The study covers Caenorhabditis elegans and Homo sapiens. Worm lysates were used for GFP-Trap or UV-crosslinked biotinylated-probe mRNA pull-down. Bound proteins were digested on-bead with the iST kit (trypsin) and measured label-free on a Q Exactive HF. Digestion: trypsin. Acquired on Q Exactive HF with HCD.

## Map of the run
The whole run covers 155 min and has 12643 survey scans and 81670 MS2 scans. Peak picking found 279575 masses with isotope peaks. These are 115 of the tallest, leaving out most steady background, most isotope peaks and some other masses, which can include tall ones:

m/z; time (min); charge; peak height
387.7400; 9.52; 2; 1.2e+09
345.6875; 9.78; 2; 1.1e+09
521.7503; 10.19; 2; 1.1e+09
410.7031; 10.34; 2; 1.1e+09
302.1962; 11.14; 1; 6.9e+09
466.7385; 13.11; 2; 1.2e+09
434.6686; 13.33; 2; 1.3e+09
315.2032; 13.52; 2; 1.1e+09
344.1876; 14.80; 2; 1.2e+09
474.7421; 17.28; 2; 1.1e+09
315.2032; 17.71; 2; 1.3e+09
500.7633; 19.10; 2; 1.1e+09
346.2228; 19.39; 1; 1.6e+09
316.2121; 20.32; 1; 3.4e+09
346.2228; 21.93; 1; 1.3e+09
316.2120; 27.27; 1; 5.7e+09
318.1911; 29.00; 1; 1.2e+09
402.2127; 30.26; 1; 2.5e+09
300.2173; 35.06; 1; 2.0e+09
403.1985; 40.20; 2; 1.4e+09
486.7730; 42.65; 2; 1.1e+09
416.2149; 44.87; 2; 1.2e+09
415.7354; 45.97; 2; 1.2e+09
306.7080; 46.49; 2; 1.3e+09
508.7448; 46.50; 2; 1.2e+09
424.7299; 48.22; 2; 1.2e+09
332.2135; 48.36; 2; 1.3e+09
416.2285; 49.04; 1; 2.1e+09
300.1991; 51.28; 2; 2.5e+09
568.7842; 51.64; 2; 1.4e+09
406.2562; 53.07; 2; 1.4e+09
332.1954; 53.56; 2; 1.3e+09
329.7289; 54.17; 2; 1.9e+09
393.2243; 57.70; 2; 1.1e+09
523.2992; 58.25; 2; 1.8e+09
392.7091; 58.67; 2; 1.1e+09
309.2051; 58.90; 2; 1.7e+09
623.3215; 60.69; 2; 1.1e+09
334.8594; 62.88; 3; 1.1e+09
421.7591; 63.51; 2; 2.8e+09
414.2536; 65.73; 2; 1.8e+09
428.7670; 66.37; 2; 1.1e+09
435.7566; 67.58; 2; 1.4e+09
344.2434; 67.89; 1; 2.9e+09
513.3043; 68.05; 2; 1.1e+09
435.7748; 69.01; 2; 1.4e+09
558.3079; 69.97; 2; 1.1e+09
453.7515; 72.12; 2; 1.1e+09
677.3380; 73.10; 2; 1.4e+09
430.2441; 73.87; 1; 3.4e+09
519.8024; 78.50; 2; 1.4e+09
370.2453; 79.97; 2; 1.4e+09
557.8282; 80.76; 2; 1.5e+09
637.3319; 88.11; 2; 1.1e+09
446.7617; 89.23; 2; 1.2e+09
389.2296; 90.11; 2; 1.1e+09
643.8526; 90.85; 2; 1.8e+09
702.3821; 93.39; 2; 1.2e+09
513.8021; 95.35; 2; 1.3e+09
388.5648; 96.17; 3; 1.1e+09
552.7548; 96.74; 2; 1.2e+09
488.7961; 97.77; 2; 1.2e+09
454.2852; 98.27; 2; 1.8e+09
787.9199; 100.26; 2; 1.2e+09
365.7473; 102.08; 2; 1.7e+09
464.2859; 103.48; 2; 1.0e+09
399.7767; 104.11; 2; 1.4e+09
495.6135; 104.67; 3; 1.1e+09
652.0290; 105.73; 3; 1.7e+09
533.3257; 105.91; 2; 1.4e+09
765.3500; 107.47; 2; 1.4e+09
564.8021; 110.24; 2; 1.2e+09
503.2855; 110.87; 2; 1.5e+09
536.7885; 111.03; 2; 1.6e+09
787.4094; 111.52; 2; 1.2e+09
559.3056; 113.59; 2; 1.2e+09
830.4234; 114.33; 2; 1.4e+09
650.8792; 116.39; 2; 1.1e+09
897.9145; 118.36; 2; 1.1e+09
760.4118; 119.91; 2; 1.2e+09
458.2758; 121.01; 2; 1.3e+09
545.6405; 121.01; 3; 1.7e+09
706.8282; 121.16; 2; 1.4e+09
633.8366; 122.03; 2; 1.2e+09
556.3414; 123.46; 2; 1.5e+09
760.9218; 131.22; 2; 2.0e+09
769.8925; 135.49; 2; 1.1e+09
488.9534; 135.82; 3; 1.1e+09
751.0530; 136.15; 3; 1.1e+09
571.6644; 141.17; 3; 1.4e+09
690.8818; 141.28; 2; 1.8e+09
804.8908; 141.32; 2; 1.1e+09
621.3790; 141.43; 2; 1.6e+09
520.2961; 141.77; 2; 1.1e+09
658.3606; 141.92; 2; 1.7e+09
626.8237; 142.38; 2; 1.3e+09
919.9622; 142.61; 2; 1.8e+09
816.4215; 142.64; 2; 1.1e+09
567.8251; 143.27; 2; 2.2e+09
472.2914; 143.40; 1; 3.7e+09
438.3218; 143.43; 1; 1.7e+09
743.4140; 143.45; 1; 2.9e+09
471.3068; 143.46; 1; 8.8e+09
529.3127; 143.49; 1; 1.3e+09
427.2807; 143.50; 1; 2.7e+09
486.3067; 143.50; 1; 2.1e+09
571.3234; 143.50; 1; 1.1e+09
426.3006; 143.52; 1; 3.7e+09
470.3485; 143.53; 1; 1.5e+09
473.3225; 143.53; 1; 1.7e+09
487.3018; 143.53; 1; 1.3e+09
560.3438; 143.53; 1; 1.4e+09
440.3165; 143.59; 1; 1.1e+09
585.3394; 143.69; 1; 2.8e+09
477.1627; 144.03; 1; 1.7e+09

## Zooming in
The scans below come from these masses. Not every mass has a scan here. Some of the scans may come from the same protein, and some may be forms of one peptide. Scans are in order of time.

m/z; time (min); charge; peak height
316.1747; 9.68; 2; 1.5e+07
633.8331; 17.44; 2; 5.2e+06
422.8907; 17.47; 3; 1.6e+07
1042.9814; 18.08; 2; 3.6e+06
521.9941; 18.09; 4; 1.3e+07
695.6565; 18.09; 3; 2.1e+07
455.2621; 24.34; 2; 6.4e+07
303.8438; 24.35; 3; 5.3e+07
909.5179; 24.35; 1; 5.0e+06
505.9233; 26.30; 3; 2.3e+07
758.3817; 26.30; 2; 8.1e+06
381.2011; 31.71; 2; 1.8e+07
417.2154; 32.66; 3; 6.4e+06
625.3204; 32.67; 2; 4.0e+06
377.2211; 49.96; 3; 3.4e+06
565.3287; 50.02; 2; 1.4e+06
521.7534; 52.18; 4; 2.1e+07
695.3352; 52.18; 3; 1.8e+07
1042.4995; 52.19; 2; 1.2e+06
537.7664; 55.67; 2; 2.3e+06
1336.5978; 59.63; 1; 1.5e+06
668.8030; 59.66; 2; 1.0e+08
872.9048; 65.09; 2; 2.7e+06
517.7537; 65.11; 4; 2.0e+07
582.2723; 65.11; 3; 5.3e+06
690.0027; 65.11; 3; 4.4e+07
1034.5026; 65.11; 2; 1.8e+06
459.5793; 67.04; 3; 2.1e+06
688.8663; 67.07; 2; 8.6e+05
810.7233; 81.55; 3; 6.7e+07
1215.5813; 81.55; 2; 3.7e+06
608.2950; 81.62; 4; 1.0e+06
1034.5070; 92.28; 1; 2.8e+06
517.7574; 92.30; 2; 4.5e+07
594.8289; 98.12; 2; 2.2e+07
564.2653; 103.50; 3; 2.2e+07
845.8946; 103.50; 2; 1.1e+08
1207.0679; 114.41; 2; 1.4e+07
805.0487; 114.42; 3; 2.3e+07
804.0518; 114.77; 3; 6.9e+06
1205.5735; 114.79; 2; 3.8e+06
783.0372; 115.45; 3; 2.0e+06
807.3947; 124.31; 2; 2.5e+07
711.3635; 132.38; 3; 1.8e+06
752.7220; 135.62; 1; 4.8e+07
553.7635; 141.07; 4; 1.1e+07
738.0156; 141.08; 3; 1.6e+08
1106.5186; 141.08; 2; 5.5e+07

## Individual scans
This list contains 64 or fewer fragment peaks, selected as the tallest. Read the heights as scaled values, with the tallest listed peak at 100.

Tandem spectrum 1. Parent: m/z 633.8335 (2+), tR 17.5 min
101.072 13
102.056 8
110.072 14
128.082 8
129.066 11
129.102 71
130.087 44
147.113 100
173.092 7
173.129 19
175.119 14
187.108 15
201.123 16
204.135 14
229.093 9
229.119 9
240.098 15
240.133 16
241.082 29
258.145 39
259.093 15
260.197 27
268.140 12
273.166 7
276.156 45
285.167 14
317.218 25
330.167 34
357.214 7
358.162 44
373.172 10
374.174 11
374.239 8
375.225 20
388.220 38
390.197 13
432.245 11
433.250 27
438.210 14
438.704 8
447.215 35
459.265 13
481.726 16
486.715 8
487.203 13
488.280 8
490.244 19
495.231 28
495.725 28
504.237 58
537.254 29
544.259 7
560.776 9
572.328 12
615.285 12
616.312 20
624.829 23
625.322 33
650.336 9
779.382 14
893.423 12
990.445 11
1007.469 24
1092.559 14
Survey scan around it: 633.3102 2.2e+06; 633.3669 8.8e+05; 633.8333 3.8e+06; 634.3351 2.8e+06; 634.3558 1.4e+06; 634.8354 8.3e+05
Assigned peaks:
147.113,y1 +K
260.197,y2 +L
374.239,y3 +N
488.280,y4 +N
285.167,b2 +QR
537.254,b4 +HD
650.336,b5 +L
779.382,b6 +E
390.197,b6++
893.423,b7 +N
447.215,b7++
1007.469,b8 +N
504.237,b8++
560.776,b9++ +L
129.102,y1-H2O
130.087,y1-NH3
357.214,y3-NH3
268.140,b2-NH3
438.210,b7-H2O++
438.704,b7-NH3++
990.445,b8-NH3
495.231,b8-H2O++
495.725,b8-NH3++
101.072,a1
624.829,precursor-H2O++
625.322,precursor-NH3++
201.123,DL-CO internal
229.093,NN internal
229.119,DL internal
358.162,DLE internal
102.056,immonium E
110.072,immonium H
Matches: {"QRHDLENNLK": "99%"}

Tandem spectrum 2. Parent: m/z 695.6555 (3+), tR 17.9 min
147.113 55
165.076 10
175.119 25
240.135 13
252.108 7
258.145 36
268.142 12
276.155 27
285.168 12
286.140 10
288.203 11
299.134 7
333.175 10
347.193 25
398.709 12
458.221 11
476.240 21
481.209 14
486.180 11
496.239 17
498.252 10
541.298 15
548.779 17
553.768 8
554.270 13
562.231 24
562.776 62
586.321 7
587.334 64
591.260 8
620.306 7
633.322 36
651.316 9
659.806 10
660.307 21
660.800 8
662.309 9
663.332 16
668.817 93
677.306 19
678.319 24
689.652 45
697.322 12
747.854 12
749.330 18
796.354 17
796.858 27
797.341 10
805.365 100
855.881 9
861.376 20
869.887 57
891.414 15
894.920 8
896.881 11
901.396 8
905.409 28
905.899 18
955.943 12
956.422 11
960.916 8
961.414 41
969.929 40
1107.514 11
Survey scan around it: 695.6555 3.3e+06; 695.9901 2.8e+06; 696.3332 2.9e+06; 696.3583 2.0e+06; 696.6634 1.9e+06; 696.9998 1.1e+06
Assigned peaks:
147.113,y1 +K
276.155,y2 +E
347.193,y3 +A
476.240,y4 +E
591.260,y5 +D
749.330,y7 +GT
961.414,y9 +PD
481.209,y9++
285.168,b2 +QR
398.709,b6++
498.252,b8++ +QA
562.776,b9++ +E
668.817,b11++ +PD
697.322,b12++ +G
747.854,b13++ +T
805.365,b14++ +D
869.887,b15++ +E
905.409,b16++ +A
969.929,b17++ +E
258.145,y2-H2O
458.221,y4-H2O
268.142,b2-NH3
1107.514,b9-NH3
553.768,b9-H2O++
554.270,b9-NH3++
659.806,b11-H2O++
660.307,b11-NH3++
796.354,b14-H2O++
796.858,b14-NH3++
861.376,b15-NH3++
896.881,b16-NH3++
960.916,b17-H2O++
689.652,precursor-H2O+++
Matches: {"QRPREEQAEPDGTDEAEK": "99%"}

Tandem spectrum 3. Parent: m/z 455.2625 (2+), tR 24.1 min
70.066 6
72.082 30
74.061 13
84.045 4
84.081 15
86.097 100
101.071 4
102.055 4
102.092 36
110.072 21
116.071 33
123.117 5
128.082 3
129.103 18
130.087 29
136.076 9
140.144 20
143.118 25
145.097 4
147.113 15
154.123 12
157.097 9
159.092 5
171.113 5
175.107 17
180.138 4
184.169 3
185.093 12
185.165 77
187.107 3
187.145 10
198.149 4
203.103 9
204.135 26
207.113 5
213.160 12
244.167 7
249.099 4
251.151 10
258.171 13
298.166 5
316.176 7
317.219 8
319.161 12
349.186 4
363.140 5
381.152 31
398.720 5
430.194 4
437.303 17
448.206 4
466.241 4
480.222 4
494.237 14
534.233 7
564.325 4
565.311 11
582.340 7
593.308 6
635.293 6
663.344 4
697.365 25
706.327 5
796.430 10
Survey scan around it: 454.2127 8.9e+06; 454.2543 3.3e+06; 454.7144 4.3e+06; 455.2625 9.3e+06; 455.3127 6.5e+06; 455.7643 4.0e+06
Assigned peaks:
147.113,y1 +K
204.135,y2 +G
317.219,y3 +L
582.340,y5 +QH
697.365,y6 +D
349.186,y6++
796.430,y7 +V
398.720,y7++
213.160,b2 +LV
593.308,b5 +DQH
129.103,y1-H2O
130.087,y1-NH3
187.107,y2-NH3
565.311,y5-NH3
185.165,a2
143.118,LG-CO internal
171.113,LG internal
251.151,HL internal
381.152,DQH internal
480.222,VDQH internal
494.237,DQHL internal
72.082,immonium V
84.045,immonium Q-NH3
84.081,immonium K-NH3
86.097,immonium L/I
101.071,immonium Q
110.072,immonium H
Matches: {"LVDQHLGK": "99%"}

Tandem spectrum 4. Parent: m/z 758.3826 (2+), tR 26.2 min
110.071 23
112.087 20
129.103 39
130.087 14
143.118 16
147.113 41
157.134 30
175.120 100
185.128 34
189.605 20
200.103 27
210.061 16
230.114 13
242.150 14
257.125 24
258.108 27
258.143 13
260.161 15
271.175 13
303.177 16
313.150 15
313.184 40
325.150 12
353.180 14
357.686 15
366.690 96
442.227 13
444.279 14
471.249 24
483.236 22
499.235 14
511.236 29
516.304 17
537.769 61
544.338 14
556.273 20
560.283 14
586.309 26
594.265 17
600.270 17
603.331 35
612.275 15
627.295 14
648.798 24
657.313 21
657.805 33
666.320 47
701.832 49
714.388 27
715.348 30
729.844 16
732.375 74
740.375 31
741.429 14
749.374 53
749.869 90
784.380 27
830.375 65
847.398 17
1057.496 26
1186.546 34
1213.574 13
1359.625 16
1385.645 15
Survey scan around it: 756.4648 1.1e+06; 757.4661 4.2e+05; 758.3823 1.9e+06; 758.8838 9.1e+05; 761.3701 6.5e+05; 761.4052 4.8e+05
Assigned peaks:
175.120,y1 +R
303.177,y2 +Q
516.304,y4 +GR
603.331,y5 +S
732.375,y6 +E
366.690,y6++
847.398,y7 +D
537.769,y9++ +NI
666.320,y11++ +QE
701.832,y12++ +A
185.128,b2 +IA
313.184,b3 +Q
442.227,b4 +E
556.273,b5 +N
784.380,b7 +ID
1057.496,b10 +ESG
1213.574,b11 +R
586.309,y5-NH3
715.348,y6-NH3
357.686,y6-H2O++
830.375,y7-NH3
1186.546,y10-NH3
657.313,y11-H2O++
657.805,y11-NH3++
1385.645,y12-NH3
157.134,a2
749.374,precursor-H2O++
749.869,precursor-NH3++
200.103,AQ internal
230.114,QE-CO internal
258.108,QE internal
112.087,immonium R-NH3
Matches: {"IAQENIDESGRQR": "99%"}

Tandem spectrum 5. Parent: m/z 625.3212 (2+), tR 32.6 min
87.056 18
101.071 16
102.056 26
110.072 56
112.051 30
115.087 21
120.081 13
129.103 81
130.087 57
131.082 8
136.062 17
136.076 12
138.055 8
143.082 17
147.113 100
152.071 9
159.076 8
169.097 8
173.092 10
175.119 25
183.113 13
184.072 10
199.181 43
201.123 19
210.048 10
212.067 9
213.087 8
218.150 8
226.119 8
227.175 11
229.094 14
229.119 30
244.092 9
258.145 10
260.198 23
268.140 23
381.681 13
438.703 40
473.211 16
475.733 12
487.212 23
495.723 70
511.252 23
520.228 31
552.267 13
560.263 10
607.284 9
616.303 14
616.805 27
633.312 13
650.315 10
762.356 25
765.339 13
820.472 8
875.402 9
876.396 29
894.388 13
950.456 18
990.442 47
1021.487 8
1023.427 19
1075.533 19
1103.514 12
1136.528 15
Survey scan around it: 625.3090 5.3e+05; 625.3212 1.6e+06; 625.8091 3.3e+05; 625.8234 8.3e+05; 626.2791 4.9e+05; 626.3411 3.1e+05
Relative to scan 1, this peptide measures about 17.02 Da lighter. Shared peaks include that scan's y1 and y2. Shifted by that mass, divided by the ion's charge: scan 1's b2 to 268.140, b4 to 520.228, b5 to 633.312, b6 to 762.356, b6++ to 381.681.
Assigned peaks:
147.113,y1 +K
260.198,y2 +L
268.140,b2 +(-17.03)-QR
520.228,b4 +HD
633.312,b5 +L
762.356,b6 +E
381.681,b6++
876.396,b7 +N
438.703,b7++
990.442,b8 +N
495.723,b8++
552.267,b9++ +L
129.103,y1-H2O
130.087,y1-NH3
487.212,b8-NH3++
616.805,precursor-NH3++
201.123,DL-CO internal
229.094,NN internal
229.119,DL internal
244.092,EN internal
87.056,immonium N
101.071,immonium Q
102.056,immonium E
110.072,immonium H
Matches: {"(-17.03)-QRHDLENNLK": "99%"}

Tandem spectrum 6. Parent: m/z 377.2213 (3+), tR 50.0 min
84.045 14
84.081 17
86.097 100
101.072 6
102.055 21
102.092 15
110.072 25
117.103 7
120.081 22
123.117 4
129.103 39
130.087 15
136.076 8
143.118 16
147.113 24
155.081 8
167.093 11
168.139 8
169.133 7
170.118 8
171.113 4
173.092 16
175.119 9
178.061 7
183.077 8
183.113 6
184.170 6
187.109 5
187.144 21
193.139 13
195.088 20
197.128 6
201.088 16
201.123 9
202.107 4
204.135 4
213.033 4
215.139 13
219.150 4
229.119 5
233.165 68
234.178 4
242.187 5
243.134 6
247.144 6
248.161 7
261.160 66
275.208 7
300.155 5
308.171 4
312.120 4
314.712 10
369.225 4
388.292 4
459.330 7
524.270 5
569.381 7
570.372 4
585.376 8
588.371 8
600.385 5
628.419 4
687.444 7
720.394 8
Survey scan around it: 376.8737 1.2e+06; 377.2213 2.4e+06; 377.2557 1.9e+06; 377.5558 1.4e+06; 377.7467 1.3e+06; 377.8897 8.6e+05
Assigned peaks:
147.113,y1 +K
275.208,y2 +K
388.292,y3 +L
459.330,y4 +A
588.371,y5 +E
687.444,y6 +V
243.134,b2 +IE
129.103,y1-H2O
130.087,y1-NH3
524.270,b5-H2O
215.139,a2
300.155,AEV internal
84.045,immonium E-H2O
84.081,immonium K-NH3
86.097,immonium L/I
102.055,immonium E
Matches: {"IEAEVEALKK": "99%"}

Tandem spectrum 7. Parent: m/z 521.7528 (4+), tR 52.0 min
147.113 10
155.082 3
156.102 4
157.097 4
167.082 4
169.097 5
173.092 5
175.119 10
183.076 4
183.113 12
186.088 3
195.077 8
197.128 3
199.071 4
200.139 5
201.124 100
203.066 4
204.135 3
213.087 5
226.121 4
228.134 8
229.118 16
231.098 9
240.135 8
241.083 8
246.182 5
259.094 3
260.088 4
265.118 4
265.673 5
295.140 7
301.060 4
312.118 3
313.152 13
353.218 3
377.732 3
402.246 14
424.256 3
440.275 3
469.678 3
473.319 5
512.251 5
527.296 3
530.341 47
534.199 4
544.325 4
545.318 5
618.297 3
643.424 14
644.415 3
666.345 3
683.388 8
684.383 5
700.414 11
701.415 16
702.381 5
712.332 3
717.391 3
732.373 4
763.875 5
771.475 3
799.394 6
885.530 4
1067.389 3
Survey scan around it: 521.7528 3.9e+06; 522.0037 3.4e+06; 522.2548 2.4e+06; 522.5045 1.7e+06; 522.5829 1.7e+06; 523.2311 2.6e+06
Assigned peaks:
147.113,y1 +K
473.319,y4 +GLR
530.341,y5 +G
265.673,y5++
643.424,y6 +L
771.475,y7 +Q
885.530,y8 +N
763.875,y13++
799.394,y14++ +A
229.118,b2 +DL
200.139,y3-NH3++
377.732,y7-NH3++
201.124,a2
186.088,AN internal
228.134,LGG internal
231.098,EE-CO internal
241.083,EE-H2O internal
259.094,EE internal
Matches: {"DLEEANM(+15.99)NHENQLGGLRK": "99%"}

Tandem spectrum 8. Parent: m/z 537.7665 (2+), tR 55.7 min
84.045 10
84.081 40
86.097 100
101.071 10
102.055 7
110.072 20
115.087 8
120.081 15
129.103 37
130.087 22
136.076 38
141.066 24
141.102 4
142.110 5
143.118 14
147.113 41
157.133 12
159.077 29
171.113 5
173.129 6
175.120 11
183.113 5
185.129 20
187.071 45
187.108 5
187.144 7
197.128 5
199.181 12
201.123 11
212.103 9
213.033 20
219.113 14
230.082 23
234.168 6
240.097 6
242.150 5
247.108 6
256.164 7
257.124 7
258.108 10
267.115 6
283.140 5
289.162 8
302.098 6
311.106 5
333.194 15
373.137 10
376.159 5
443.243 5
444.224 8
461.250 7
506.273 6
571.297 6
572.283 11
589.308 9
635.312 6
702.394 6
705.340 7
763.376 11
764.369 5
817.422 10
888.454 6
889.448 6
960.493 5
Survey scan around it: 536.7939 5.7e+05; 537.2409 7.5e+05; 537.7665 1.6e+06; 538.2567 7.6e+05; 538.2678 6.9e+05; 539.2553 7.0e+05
Assigned peaks:
147.113,y1 +K
333.194,y2 +W
461.250,y3 +Q
589.308,y4 +Q
702.394,y5 +I
817.422,y6 +D
888.454,y7 +A
187.071,b2 +AN(+0.98)
258.108,b3 +A
373.137,b4 +D
129.103,y1-H2O
130.087,y1-NH3
443.243,y3-H2O
444.224,y3-NH3
571.297,y4-H2O
572.283,y4-NH3
240.097,b3-H2O
159.077,a2
302.098,N(+0.98)AD internal
84.045,immonium Q-NH3
84.081,immonium K-NH3
86.097,immonium L/I
101.071,immonium Q
Matches: {"AN(+0.98)ADIQQWK": "98%"}

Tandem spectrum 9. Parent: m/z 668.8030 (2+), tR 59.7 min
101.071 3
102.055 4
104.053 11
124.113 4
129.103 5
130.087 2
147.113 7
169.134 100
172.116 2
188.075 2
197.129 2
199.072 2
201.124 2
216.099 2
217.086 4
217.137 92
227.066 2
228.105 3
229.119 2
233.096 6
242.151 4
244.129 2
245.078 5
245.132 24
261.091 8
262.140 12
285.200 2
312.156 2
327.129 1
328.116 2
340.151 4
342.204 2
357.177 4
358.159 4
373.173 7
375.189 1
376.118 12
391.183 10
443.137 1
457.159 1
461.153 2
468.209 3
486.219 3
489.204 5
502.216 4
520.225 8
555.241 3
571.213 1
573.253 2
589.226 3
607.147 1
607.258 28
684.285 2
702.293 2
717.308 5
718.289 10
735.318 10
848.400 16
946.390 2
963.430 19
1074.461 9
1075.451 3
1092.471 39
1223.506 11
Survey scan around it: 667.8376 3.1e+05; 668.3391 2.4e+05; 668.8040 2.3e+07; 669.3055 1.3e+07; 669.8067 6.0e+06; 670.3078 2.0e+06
Assigned peaks:
147.113,y1 +K
262.140,y2 +D
391.183,y3 +E
520.225,y4 +E
607.258,y5 +S
735.318,y6 +Q
848.400,y7 +L
963.430,y8 +D
1092.471,y9 +E
1223.506,y10 +M
245.132,b2 +LM
489.204,b4 +ED
129.103,y1-H2O
130.087,y1-NH3
244.129,y2-H2O
373.173,y3-H2O
502.216,y4-H2O
717.308,y6-H2O
718.289,y6-NH3
1074.461,y9-H2O
217.137,a2
201.124,DL-CO internal
216.099,QS internal
227.066,ED-H2O internal
229.119,DL internal
233.096,ME-CO internal
242.151,LQ internal
245.078,ED internal
261.091,ME internal
340.151,EDL-H2O internal
357.177,DLQ internal
358.159,EDL internal
376.118,MED internal
461.153,SEED internal
486.219,EDLQ internal
101.071,immonium Q
102.055,immonium E
104.053,immonium M
Matches: {"LMEDLQSEEDK": "99%"}

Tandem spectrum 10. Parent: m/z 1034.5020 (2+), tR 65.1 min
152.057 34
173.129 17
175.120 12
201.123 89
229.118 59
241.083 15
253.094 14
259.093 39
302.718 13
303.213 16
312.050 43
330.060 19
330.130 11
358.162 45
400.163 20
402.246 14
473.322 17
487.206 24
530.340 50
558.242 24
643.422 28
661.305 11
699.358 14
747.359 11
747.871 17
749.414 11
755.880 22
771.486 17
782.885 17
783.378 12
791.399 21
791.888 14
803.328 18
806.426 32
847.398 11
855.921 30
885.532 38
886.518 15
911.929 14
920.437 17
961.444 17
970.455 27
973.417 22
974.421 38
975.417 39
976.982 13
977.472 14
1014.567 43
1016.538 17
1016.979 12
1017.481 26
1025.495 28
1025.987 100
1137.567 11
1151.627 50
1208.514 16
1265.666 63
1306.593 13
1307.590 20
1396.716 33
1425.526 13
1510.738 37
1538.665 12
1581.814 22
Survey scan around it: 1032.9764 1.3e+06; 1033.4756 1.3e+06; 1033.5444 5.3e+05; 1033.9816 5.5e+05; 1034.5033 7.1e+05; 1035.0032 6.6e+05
Against scan 7, the neutral mass is about 15.99 Da lighter. The peaks in common include scan 7's b2, y4, y5, y6, y7 and y8. Moved by the same mass, divided by the ion's charge: that scan's y13++ to 755.880, y14++ to 791.399.
Assigned peaks:
303.213,y2 +RK
473.322,y4 +GL
530.340,y5 +G
643.422,y6 +L
771.486,y7 +Q
885.532,y8 +N
1014.567,y9 +E
1151.627,y10 +H
1265.666,y11 +N
1396.716,y12 +M
1510.738,y13 +N
755.880,y13++
1581.814,y14 +A
791.399,y14++
855.921,y15++ +E
920.437,y16++ +E
976.982,y17++ +L
229.118,b2 +DL
358.162,b3 +E
487.206,b4 +E
558.242,b5 +A
803.328,b7 +NM
1538.665,b13
961.444,b17++
747.359,y13-NH3++
782.885,y14-NH3++
847.398,y15-NH3++
911.929,y16-NH3++
201.123,a2
1025.495,precursor-H2O++
1025.987,precursor-NH3++
241.083,EE-H2O internal
259.093,EE internal
330.130,EEA internal
Matches: {"DLEEANMNHENQLGGLRK": "99%"}

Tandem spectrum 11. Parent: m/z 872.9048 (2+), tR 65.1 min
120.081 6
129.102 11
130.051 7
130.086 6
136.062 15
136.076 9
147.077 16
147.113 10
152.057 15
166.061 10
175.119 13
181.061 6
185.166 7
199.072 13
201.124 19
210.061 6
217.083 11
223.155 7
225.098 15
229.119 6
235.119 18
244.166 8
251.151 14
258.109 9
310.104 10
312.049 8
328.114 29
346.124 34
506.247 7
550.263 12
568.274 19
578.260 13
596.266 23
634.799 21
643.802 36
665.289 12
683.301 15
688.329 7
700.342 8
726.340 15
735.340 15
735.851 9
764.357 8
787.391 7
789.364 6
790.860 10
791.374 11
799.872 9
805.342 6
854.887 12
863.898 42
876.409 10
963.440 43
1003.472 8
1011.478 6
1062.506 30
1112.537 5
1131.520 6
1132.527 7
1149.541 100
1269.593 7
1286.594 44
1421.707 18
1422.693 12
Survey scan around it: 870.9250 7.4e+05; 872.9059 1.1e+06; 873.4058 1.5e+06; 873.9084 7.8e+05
Assigned peaks:
147.077,y1 +Q
789.364,y6
876.409,y7 +S
963.440,y8 +S
1062.506,y9 +V
1149.541,y10 +S
1286.594,y11 +H
643.802,y11++
700.342,y12++ +L
217.083,b2 +ES
346.124,b3 +E
596.266,b5 +LH
683.301,b6 +S
1112.537,b10
735.340,b13++ +LED
799.872,b14++ +E
130.051,y1-NH3
258.109,y2-H2O
1131.520,y10-H2O
1132.527,y10-NH3
634.799,y11-H2O++
199.072,b2-H2O
328.114,b3-H2O
578.260,b5-H2O
665.289,b6-H2O
764.357,b7-H2O
726.340,b13-H2O++
790.860,b14-H2O++
568.274,a5
863.898,precursor-H2O++
223.155,LH-CO internal
225.098,HS internal
251.151,LH internal
Matches: {"ESELHSVSSRLEDEQ": "99%"}

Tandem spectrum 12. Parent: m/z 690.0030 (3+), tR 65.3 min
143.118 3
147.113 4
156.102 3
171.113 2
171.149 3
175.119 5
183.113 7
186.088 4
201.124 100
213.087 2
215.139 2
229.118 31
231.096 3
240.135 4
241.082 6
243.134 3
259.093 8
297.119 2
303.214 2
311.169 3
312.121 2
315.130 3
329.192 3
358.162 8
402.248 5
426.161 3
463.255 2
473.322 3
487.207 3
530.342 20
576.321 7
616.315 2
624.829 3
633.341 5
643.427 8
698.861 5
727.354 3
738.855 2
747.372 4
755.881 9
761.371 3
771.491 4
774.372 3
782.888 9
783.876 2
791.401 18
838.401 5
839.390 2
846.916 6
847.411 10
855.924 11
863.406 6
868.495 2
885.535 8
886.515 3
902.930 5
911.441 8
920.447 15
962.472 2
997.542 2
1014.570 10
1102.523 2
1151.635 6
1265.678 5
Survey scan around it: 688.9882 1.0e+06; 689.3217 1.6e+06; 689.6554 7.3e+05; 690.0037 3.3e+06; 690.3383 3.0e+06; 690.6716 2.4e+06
The same neutral mass as scan 10, in a different charge state and at about the same time. The peaks in common include that scan's y8, y9, y10, y11, y13++, y14++, y15++ and y16++.
Assigned peaks:
147.113,y1 +K
303.214,y2 +R
473.322,y4 +GL
530.342,y5 +G
643.427,y6 +L
771.491,y7 +Q
885.535,y8 +N
1014.570,y9 +E
1151.635,y10 +H
576.321,y10++
1265.678,y11 +N
633.341,y11++
698.861,y12++ +M
755.881,y13++ +N
791.401,y14++ +A
855.924,y15++ +E
920.447,y16++ +E
229.118,b2 +DL
358.162,b3 +E
487.207,b4 +E
868.495,y8-NH3
997.542,y9-NH3
624.829,y11-NH3++
747.372,y13-NH3++
782.888,y14-NH3++
846.916,y15-H2O++
847.411,y15-NH3++
911.441,y16-H2O++
201.124,a2
143.118,LG-CO internal
171.113,LG internal
186.088,AN internal
215.139,LE-CO internal
231.096,EE-CO internal
241.082,EE-H2O internal
243.134,LE internal
259.093,EE internal
297.119,EAN-H2O internal
315.130,EAN internal
Matches: {"DLEEANMNHENQLGGLRK": "99%"}

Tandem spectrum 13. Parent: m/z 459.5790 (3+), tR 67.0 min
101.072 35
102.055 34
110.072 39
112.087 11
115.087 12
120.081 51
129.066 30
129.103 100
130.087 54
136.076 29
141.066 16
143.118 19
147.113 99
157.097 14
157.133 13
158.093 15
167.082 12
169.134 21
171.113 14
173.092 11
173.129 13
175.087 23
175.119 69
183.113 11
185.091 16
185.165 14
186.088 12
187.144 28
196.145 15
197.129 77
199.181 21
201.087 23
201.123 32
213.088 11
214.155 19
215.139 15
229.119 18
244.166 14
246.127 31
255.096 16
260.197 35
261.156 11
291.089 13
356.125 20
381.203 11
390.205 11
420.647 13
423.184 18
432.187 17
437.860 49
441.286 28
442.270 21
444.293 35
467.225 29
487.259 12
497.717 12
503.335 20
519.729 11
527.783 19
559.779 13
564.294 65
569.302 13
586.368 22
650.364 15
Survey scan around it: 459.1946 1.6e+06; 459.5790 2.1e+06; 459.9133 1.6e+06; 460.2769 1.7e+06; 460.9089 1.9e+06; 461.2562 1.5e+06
Assigned peaks:
147.113,y1 +K
503.335,y4 +SLR
650.364,y5 +M(+15.99)
390.205,y6++ +E
129.103,y1-H2O
130.087,y1-NH3
586.368,y5-CH4SO
381.203,y6-H2O++
559.779,y9-NH3++
467.225,b4-H2O
101.072,a1
214.155,a2
102.055,immonium E
112.087,immonium R-NH3
Matches: {"QIQDLEM(+15.99)SLRK": "90%"}

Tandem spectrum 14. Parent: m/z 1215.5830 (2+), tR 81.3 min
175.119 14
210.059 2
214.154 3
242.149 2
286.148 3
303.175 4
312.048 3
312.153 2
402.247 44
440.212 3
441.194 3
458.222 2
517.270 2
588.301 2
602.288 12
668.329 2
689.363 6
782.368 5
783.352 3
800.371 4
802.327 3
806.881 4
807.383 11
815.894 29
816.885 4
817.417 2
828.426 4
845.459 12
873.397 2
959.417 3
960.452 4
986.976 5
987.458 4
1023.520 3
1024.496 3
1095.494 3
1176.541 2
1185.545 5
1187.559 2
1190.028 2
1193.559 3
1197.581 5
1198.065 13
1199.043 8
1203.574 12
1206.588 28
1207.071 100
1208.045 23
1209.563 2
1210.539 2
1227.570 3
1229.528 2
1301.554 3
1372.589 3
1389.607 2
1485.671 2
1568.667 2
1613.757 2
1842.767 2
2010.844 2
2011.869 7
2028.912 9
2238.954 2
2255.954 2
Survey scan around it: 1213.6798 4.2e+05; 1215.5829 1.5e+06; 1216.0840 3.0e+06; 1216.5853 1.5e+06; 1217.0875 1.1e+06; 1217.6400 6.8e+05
Assigned peaks:
175.119,y1 +R
303.175,y2 +Q
402.247,y3 +V
517.270,y4 +D
588.301,y5 +A
689.363,y6 +T
845.459,y7 +R
1203.574,y10 +NED
602.288,y10++
815.894,y14++
873.397,y15++ +D
986.976,y17++ +LN
242.149,b2 +QL
458.222,b4 +SE
800.371,b7 +LND
1227.570,b11
2028.912,b18
286.148,y2-NH3
828.426,y7-NH3
1185.545,y10-H2O
1301.554,y11-NH3
1372.589,y12-NH3
1485.671,y13-NH3
1613.757,y14-NH3
806.881,y14-H2O++
807.383,y14-NH3++
312.153,b3-NH3
440.212,b4-H2O
441.194,b4-NH3
668.329,b6-NH3
782.368,b7-H2O
783.352,b7-NH3
1023.520,b9-H2O
1024.496,b9-NH3
1209.563,b11-H2O
1210.539,b11-NH3
1568.667,b14-NH3
2011.869,b18-NH3
214.154,a2
1206.588,precursor-H2O++
1207.071,precursor-NH3++
Matches: {"QLSELNDQLADNEDRTADVQR": "99%"}

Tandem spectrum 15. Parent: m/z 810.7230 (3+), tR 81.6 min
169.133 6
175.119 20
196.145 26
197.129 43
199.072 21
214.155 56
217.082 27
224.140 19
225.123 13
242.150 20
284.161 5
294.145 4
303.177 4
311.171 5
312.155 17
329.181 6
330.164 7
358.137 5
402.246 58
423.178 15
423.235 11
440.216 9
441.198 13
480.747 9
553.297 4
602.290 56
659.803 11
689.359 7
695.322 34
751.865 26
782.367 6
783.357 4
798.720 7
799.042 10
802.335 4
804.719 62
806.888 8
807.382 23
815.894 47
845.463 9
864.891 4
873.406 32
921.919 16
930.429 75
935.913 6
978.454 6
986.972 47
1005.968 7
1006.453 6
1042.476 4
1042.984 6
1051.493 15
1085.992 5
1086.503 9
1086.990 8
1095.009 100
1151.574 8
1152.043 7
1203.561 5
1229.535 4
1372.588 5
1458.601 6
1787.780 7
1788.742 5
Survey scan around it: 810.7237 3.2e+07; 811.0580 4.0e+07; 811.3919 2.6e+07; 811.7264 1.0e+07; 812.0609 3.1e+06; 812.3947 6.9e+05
The same neutral mass as scan 14, at another charge and at about the same time. Shared peaks include that scan's y2, y3, y6, y7, y10++, y14++, y15++ and y17++.
Assigned peaks:
175.119,y1 +R
303.177,y2 +Q
402.246,y3 +V
689.359,y6 +TAD
845.463,y7 +R
423.235,y7++
480.747,y8++ +D
602.290,y10++ +NE
659.803,y11++ +D
695.322,y12++ +A
751.865,y13++ +L
815.894,y14++ +Q
873.406,y15++ +D
930.429,y16++ +N
986.972,y17++ +L
1051.493,y18++ +E
1095.009,y19++ +S
242.150,b2 +QL
329.181,b3 +S
921.919,b16++
806.888,y14-H2O++
807.382,y14-NH3++
864.891,y15-NH3++
978.454,y17-NH3++
1042.984,y18-NH3++
1086.503,y19-NH3++
224.140,b2-H2O
225.123,b2-NH3
311.171,b3-H2O
312.155,b3-NH3
440.216,b4-H2O
441.198,b4-NH3
553.297,b5-H2O
782.367,b7-H2O
783.357,b7-NH3
1006.453,b18-NH3++
214.155,a2
804.719,precursor-H2O+++
199.072,SE-H2O internal
217.082,SE internal
330.164,LSE internal
358.137,NDQ internal
Matches: {"QLSELNDQLADNEDRTADVQR": "99%"}

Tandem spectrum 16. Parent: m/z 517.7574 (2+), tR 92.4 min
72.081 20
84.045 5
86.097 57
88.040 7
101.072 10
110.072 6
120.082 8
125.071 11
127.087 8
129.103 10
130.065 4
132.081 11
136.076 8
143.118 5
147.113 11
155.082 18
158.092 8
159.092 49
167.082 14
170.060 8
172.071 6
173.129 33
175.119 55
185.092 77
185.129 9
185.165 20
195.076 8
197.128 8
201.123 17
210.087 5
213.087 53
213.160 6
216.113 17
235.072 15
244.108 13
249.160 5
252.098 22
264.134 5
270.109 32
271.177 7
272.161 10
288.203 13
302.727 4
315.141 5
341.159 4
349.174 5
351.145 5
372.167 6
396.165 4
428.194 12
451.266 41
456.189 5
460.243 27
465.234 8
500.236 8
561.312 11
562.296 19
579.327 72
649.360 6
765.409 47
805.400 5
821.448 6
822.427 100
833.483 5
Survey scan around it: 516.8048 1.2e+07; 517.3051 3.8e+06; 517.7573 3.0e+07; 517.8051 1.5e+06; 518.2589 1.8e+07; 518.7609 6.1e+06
Assigned peaks:
175.119,y1 +R
288.203,y2 +L
451.266,y3 +Y
579.327,y4 +Q
765.409,y5 +W
822.427,y6 +G
460.243,y7++ +P
213.087,b2 +DP
270.109,b3 +G
456.189,b4 +W
158.092,y1-NH3
271.177,y2-NH3
561.312,y4-H2O
562.296,y4-NH3
805.400,y6-NH3
195.076,b2-H2O
252.098,b3-H2O
88.040,a1
185.092,a2
428.194,a4
127.087,PG-CO internal
155.082,PG internal
216.113,GW-CO internal
244.108,GW internal
341.159,PGW internal
372.167,GWQ internal
84.045,immonium Q-NH3
86.097,immonium L/I
101.072,immonium Q
136.076,immonium Y
159.092,immonium W
Matches: {"DPGWQYLR": "99%"}

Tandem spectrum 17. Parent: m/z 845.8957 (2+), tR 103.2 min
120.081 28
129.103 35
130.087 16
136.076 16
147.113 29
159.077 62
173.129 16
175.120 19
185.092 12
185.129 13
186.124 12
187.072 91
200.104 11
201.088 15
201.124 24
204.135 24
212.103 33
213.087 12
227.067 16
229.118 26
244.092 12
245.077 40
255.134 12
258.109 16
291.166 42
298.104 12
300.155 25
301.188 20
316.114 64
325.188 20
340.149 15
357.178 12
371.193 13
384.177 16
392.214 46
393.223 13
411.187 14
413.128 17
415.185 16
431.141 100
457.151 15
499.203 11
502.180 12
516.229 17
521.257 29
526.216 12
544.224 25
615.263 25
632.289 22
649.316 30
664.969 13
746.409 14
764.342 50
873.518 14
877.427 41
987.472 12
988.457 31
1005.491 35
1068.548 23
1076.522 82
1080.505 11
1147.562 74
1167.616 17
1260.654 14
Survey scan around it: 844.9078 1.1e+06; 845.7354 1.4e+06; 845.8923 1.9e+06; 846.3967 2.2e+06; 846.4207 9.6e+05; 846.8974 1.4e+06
Assigned peaks:
147.113,y1 +K
204.135,y2 +G
291.166,y3 +S
392.214,y4 +T
521.257,y5 +E
649.316,y6 +Q
764.342,y7 +D
877.427,y8 +L
1005.491,y9 +Q
1076.522,y10 +A
1147.562,y11 +A
1260.654,y12 +L
187.072,b2 +DA
316.114,b3 +E
431.141,b4 +D
544.224,b5 +L
615.263,b6 +A
129.103,y1-H2O
130.087,y1-NH3
186.124,y2-H2O
632.289,y6-NH3
987.472,y9-H2O
988.457,y9-NH3
298.104,b3-H2O
413.128,b4-H2O
526.216,b5-H2O
159.077,a2
516.229,a5
185.129,LA internal
200.104,AQ internal
201.088,AE internal
201.124,DL-CO internal
227.067,ED-H2O internal
229.118,DL internal
244.092,DQ internal
245.077,ED internal
258.109,QE internal
300.155,DLA internal
357.178,QLD internal
371.193,DLAA internal
Matches: {"DAEDLAAQLDQETSGK": "99%"}

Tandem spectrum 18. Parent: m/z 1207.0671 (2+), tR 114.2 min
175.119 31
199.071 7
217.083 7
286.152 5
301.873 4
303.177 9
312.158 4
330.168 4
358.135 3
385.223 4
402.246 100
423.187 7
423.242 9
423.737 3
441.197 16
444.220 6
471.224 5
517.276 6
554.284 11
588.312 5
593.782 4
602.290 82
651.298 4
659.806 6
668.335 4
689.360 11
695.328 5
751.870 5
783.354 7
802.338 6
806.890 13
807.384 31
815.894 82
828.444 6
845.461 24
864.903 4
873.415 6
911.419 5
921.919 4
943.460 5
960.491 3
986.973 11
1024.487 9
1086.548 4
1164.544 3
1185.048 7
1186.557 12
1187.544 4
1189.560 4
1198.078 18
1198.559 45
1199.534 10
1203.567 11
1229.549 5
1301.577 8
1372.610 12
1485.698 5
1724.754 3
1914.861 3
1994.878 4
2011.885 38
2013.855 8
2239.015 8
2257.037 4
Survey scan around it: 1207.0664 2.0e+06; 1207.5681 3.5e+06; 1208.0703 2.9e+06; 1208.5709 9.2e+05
Relative to scan 15, the neutral mass is about 17.03 Da lighter. Shared peaks include that scan's y7, y10++, y11++, y12++, y13++, y14++, y15++ and y17++. Shifted by that mass: that scan's b3 to 312.158.
Assigned peaks:
175.119,y1 +R
303.177,y2 +Q
402.246,y3 +V
517.276,y4 +D
588.312,y5 +A
689.360,y6 +T
845.461,y7 +R
960.491,y8 +D
1203.567,y10 +NE
602.290,y10++
659.806,y11++ +D
695.328,y12++ +A
751.870,y13++ +L
815.894,y14++ +Q
873.415,y15++ +D
986.973,y17++ +LN
312.158,b3 +(-17.03)-QLS
441.197,b4 +E
554.284,b5 +L
668.335,b6 +N
783.354,b7 +D
911.419,b8 +Q
1024.487,b9 +L
1724.754,b15
2011.885,b18 +TAD
2239.015,b20 +VQ
286.152,y2-NH3
385.223,y3-NH3
828.444,y7-NH3
943.460,y8-NH3
1186.557,y10-NH3
593.782,y10-NH3++
1301.577,y11-NH3
1372.610,y12-NH3
1485.698,y13-NH3
806.890,y14-H2O++
807.384,y14-NH3++
864.903,y15-NH3++
921.919,y16-NH3++
423.187,b4-H2O
651.298,b6-NH3
1994.878,b18-NH3
1198.078,precursor-H2O++
1198.559,precursor-NH3++
199.071,SE-H2O internal
217.083,SE internal
330.168,LSE internal
358.135,NDQ internal
444.220,DRTA internal
471.224,LNDQ internal
Matches: {"(-17.03)-QLSELNDQLADNEDRTADVQR": "99%"}

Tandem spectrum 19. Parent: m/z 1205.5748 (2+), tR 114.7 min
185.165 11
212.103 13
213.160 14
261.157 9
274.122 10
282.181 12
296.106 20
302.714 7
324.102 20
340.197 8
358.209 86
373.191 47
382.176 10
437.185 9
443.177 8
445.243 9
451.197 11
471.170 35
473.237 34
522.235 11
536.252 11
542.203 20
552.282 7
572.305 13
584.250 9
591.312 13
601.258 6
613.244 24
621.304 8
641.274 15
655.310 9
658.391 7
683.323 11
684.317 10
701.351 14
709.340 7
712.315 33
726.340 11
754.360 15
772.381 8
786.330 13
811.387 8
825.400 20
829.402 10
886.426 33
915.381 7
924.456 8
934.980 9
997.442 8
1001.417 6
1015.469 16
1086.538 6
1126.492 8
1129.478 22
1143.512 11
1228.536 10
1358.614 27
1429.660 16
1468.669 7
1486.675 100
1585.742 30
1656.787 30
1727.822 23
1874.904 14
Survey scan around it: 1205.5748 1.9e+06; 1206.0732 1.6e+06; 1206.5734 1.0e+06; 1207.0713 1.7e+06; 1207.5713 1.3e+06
Assigned peaks:
261.157,y2 +NK
358.209,y3 +P
473.237,y4 +D
572.305,y5 +V
701.351,y6 +E
772.381,y7 +A
829.402,y8 +G
886.426,y9 +G
1015.469,y10 +E
1143.512,y11 +Q
1358.614,y13 +SQ
1429.660,y14 +A
1486.675,y15 +G
1585.742,y16 +V
1656.787,y17 +A
1727.822,y18 +A
1874.904,y19 +F
213.160,b2 +VI
373.191,b3 +C(+57.02)
536.252,b4 +Y
683.323,b5 +F
754.360,b6 +A
825.400,b7 +A
924.456,b8 +V
340.197,y3-H2O
684.317,y6-NH3
811.387,y8-H2O
1126.492,y11-NH3
1468.669,y15-H2O
185.165,a2
212.103,PN internal
274.122,IC(+57.02) internal
296.106,C(+57.02)Y-CO internal
324.102,C(+57.02)Y internal
382.176,YFA internal
437.185,IC(+57.02)Y internal
471.170,C(+57.02)YF internal
542.203,C(+57.02)YFA internal
584.250,IC(+57.02)YF internal
Matches: {"VIC(+57.02)YFAAVGASQQEGGAEVDPNK": "99%"}

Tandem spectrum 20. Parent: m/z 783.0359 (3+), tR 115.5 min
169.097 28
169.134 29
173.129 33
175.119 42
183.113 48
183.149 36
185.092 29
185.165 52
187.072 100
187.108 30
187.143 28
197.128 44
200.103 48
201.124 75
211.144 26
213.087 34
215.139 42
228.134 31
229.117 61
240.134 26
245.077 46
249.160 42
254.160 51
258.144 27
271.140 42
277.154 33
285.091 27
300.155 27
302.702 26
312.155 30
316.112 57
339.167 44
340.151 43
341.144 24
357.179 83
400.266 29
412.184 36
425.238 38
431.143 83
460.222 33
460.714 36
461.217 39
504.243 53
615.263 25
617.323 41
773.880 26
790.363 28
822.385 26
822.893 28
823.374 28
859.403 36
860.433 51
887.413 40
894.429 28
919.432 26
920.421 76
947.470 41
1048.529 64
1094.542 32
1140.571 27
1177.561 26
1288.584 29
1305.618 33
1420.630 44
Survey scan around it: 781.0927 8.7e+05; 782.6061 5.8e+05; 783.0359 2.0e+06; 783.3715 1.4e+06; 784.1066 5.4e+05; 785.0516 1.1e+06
Against scan 17, this peptide measures about 656.31 Da heavier. Recurring here: scan 17's b2, b3, b4 and b6. Shifted by that mass: scan 17's y2 to 860.433 (y7 here), y3 to 947.470 (y8 here), y4 to 1048.529 (y9 here), y5 to 1177.561 (y10 here), y6 to 1305.618 (y11 here).
Assigned peaks:
504.243,y4
617.323,y5 +L
860.433,y7 +GK(+58.01)
947.470,y8 +S
1048.529,y9 +T
1177.561,y10 +E
1305.618,y11 +Q
1420.630,y12 +D
187.072,b2 +DA
316.112,b3 +E
431.143,b4 +D
615.263,b6 +LA
258.144,y2-H2O
300.155,y5-H2O++
1288.584,y11-NH3
822.385,y14-H2O++
822.893,y14-NH3++
271.140,AAQ internal
Matches: {"DAEDLAAQLDQETSGK(+58.01)LNNEK": "70%", "anything else": "30%"}

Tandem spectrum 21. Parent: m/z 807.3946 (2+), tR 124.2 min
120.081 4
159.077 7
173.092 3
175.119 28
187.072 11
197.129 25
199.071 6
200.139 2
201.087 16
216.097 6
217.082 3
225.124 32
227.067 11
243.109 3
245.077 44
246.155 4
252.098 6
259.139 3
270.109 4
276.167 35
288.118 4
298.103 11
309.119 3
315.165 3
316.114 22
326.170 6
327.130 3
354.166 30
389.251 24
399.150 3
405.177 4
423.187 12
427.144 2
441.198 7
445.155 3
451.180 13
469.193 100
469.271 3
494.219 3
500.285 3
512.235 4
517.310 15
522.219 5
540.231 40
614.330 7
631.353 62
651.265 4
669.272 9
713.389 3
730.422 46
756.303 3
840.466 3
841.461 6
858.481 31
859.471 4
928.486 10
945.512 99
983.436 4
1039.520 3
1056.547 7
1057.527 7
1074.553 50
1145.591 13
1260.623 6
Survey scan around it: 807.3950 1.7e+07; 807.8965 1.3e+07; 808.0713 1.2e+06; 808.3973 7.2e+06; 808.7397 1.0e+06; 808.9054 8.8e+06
Assigned peaks:
175.119,y1 +R
276.167,y2 +T
389.251,y3 +L
517.310,y4 +Q
631.353,y5 +N
730.422,y6 +V
858.481,y7 +Q
945.512,y8 +S
1074.553,y9 +E
1145.591,y10 +A
1260.623,y11 +D
225.124,b2 +(-17.03)-QL
354.166,b3 +E
469.193,b4 +D
540.231,b5 +A
669.272,b6 +E
756.303,b7 +S
983.436,b9 +QV
259.139,y2-NH3
500.285,y4-NH3
614.330,y5-NH3
713.389,y6-NH3
840.466,y7-H2O
841.461,y7-NH3
928.486,y8-NH3
1056.547,y9-H2O
1057.527,y9-NH3
451.180,b4-H2O
522.219,b5-H2O
651.265,b6-H2O
197.129,a2
326.170,a3
441.198,a4
512.235,a5
159.077,DA-CO internal
173.092,AE-CO internal
187.072,DA internal
199.071,ES-H2O internal
201.087,AE internal
216.097,SQ internal
217.082,ES internal
227.067,ED-H2O internal
243.109,NQ internal
245.077,ED internal
270.109,AES-H2O internal
288.118,AES internal
298.103,EDA-H2O internal
315.165,SQV internal
316.114,EDA internal
445.155,EDAE internal
Matches: {"(-17.03)-QLEDAESQVNQLTR": "99%"}

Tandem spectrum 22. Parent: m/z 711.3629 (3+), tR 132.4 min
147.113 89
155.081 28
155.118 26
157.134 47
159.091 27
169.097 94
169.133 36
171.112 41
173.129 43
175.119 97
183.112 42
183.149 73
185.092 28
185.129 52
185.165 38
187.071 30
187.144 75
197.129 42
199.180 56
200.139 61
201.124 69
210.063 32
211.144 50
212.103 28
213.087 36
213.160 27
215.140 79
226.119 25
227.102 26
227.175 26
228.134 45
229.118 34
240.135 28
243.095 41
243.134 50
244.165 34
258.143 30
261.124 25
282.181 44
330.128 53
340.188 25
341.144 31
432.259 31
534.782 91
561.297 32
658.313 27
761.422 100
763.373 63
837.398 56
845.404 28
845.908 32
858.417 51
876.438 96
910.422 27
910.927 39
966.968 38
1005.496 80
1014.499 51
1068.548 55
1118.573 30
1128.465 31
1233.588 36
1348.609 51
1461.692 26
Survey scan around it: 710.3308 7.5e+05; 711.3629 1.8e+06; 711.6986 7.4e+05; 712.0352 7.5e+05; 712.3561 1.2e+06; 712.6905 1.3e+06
Assigned peaks:
147.113,y1 +K
432.259,y3 +RE
561.297,y4 +E
761.422,y6 +SL
876.438,y7 +D
1005.496,y8 +E
1118.573,y9 +L
1233.588,y10 +D
1348.609,y11 +D
1461.692,y12 +L
845.908,y14++ +QT
910.422,y15++ +E
966.968,y16++ +L
200.139,b2 +AK
1014.499,b9
258.143,y2-H2O
858.417,y7-H2O
837.398,y14-NH3++
183.112,b2-NH3
910.927,y15++ isotope
Matches: {"AKLEQTLDDLEDSLEREK": "99%"}

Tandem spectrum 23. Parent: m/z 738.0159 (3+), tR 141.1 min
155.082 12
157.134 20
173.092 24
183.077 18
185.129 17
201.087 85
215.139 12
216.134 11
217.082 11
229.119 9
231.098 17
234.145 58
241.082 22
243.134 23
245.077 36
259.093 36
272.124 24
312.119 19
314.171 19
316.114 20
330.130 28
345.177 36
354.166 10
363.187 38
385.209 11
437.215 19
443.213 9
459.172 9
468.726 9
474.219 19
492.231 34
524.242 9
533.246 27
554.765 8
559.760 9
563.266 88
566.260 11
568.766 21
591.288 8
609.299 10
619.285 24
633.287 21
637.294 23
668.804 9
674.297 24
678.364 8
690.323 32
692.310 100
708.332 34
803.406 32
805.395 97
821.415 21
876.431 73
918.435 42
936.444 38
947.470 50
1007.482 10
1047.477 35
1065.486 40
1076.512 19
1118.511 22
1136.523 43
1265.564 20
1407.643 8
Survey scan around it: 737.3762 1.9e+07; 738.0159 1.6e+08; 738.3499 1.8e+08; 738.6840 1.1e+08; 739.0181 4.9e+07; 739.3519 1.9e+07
Assigned peaks:
234.145,y2 +SK
363.187,y3 +E
492.231,y4 +E
563.266,y5 +A
692.310,y6 +E
805.395,y7 +L
876.431,y8 +A
947.470,y9 +A
1076.512,y10 +E
259.093,b2 +EE
637.294,b5 +LQH
708.332,b6 +A
821.415,b7 +L
936.444,b8 +D
468.726,b8++
1065.486,b9 +E
533.246,b9++
1136.523,b10 +A
568.766,b10++
1265.564,b11 +E
633.287,b11++
668.804,b12++ +A
1407.643,b13 +A
216.134,y2-H2O
345.177,y3-H2O
173.092,y3-H2O++
474.219,y4-H2O
674.297,y6-H2O
241.082,b2-H2O
354.166,b3-H2O
619.285,b5-H2O
690.323,b6-H2O
803.406,b7-H2O
918.435,b8-H2O
1047.477,b9-H2O
524.242,b9-H2O++
1118.511,b10-H2O
559.760,b10-H2O++
231.098,a2
609.299,a5
157.134,AL-CO internal
183.077,EA-H2O internal
185.129,AL internal
201.087,EA internal
215.139,EL-CO internal
217.082,ES internal
229.119,LD internal
243.134,EL internal
245.077,DE internal
272.124,AEA internal
312.119,EAE-H2O internal
314.171,ALE internal
316.114,DEA internal
330.130,EAE internal
385.209,EAAL internal
437.215,HALD internal
443.213,LEAE internal
459.172,EAEE internal
Matches: {"EELQHALDEAEAALEAEESK": "99%"}

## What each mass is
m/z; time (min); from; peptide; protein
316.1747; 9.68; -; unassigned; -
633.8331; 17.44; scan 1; QRHDLENNLK; unc-54
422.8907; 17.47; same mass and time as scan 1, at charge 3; QRHDLENNLK; unc-54
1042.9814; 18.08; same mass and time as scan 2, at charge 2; QRPREEQAEPDGTDEAEK; unc-54
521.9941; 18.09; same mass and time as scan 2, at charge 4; QRPREEQAEPDGTDEAEK; unc-54
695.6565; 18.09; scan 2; QRPREEQAEPDGTDEAEK; unc-54
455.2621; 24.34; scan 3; LVDQHLGK; unc-54
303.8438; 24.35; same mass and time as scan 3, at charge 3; LVDQHLGK; unc-54
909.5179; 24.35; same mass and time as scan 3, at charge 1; LVDQHLGK; unc-54
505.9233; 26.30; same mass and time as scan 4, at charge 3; IAQENIDESGRQR; unc-54
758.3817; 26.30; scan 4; IAQENIDESGRQR; unc-54
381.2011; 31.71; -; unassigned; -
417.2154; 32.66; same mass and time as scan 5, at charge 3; (-17.03)-QRHDLENNLK; unc-54
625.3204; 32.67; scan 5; (-17.03)-QRHDLENNLK; unc-54
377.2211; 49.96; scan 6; IEAEVEALKK; unc-54
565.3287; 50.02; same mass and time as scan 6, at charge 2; IEAEVEALKK; unc-54
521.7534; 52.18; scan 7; DLEEANM(+15.99)NHENQLGGLRK; unc-54
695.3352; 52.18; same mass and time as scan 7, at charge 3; DLEEANM(+15.99)NHENQLGGLRK; unc-54
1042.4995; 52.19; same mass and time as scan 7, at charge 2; DLEEANM(+15.99)NHENQLGGLRK; unc-54
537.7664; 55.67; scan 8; AN(+0.98)ADIQQWK; unc-54
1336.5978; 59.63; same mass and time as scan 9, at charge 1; LMEDLQSEEDK; unc-54
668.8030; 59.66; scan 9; LMEDLQSEEDK; unc-54
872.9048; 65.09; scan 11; ESELHSVSSRLEDEQ; unc-54
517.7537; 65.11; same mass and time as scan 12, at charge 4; DLEEANMNHENQLGGLRK; unc-54
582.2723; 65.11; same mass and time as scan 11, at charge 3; ESELHSVSSRLEDEQ; unc-54
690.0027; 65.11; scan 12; DLEEANMNHENQLGGLRK; unc-54
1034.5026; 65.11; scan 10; DLEEANMNHENQLGGLRK; unc-54
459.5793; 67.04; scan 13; QIQDLEM(+15.99)SLRK; unc-54
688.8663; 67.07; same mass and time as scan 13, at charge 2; QIQDLEM(+15.99)SLRK; unc-54
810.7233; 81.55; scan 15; QLSELNDQLADNEDRTADVQR; unc-54
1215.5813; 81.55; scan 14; QLSELNDQLADNEDRTADVQR; unc-54
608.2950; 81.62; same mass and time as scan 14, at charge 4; QLSELNDQLADNEDRTADVQR; unc-54
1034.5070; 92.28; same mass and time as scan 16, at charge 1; DPGWQYLR; unc-54
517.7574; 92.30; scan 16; DPGWQYLR; unc-54
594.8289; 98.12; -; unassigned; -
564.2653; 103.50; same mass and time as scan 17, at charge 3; DAEDLAAQLDQETSGK; unc-54
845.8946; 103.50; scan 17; DAEDLAAQLDQETSGK; unc-54
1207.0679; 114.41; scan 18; (-17.03)-QLSELNDQLADNEDRTADVQR; unc-54
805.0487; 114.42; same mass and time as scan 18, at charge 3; (-17.03)-QLSELNDQLADNEDRTADVQR; unc-54
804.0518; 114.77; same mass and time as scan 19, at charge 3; VIC(+57.02)YFAAVGASQQEGGAEVDPNK; unc-54
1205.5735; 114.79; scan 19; VIC(+57.02)YFAAVGASQQEGGAEVDPNK; unc-54
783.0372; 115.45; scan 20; DAEDLAAQLDQETSGK(+58.01)LNNEK (uncertain); unc-54, if the peptide is right
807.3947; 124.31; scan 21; (-17.03)-QLEDAESQVNQLTR; unc-54
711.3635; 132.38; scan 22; AKLEQTLDDLEDSLEREK; unc-54
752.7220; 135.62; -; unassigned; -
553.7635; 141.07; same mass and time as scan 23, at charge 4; EELQHALDEAEAALEAEESK; unc-54
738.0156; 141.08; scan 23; EELQHALDEAEAALEAEESK; unc-54
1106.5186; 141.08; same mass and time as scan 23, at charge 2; EELQHALDEAEAALEAEESK; unc-54

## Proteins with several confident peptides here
- Scans 1, 2, 3, 4, 5, 6, 7, 8, 9, 10, 11, 12, 13, 14, 15, 16, 17, 18, 19, 21, 22 and 23: 17 peptides of Myosin-4 (unc-54, P02566). These scans cover residues 6-13, 187-209, 364-381, 551-558, 927-947, 952-972, 1015-1025, 1034-1051, 1070-1090, 1093-1107, 1186-1203, 1236-1251, 1299-1312, 1373-1381 and 1547-1566 of its 1963 residues. Scan 20 may belong here too.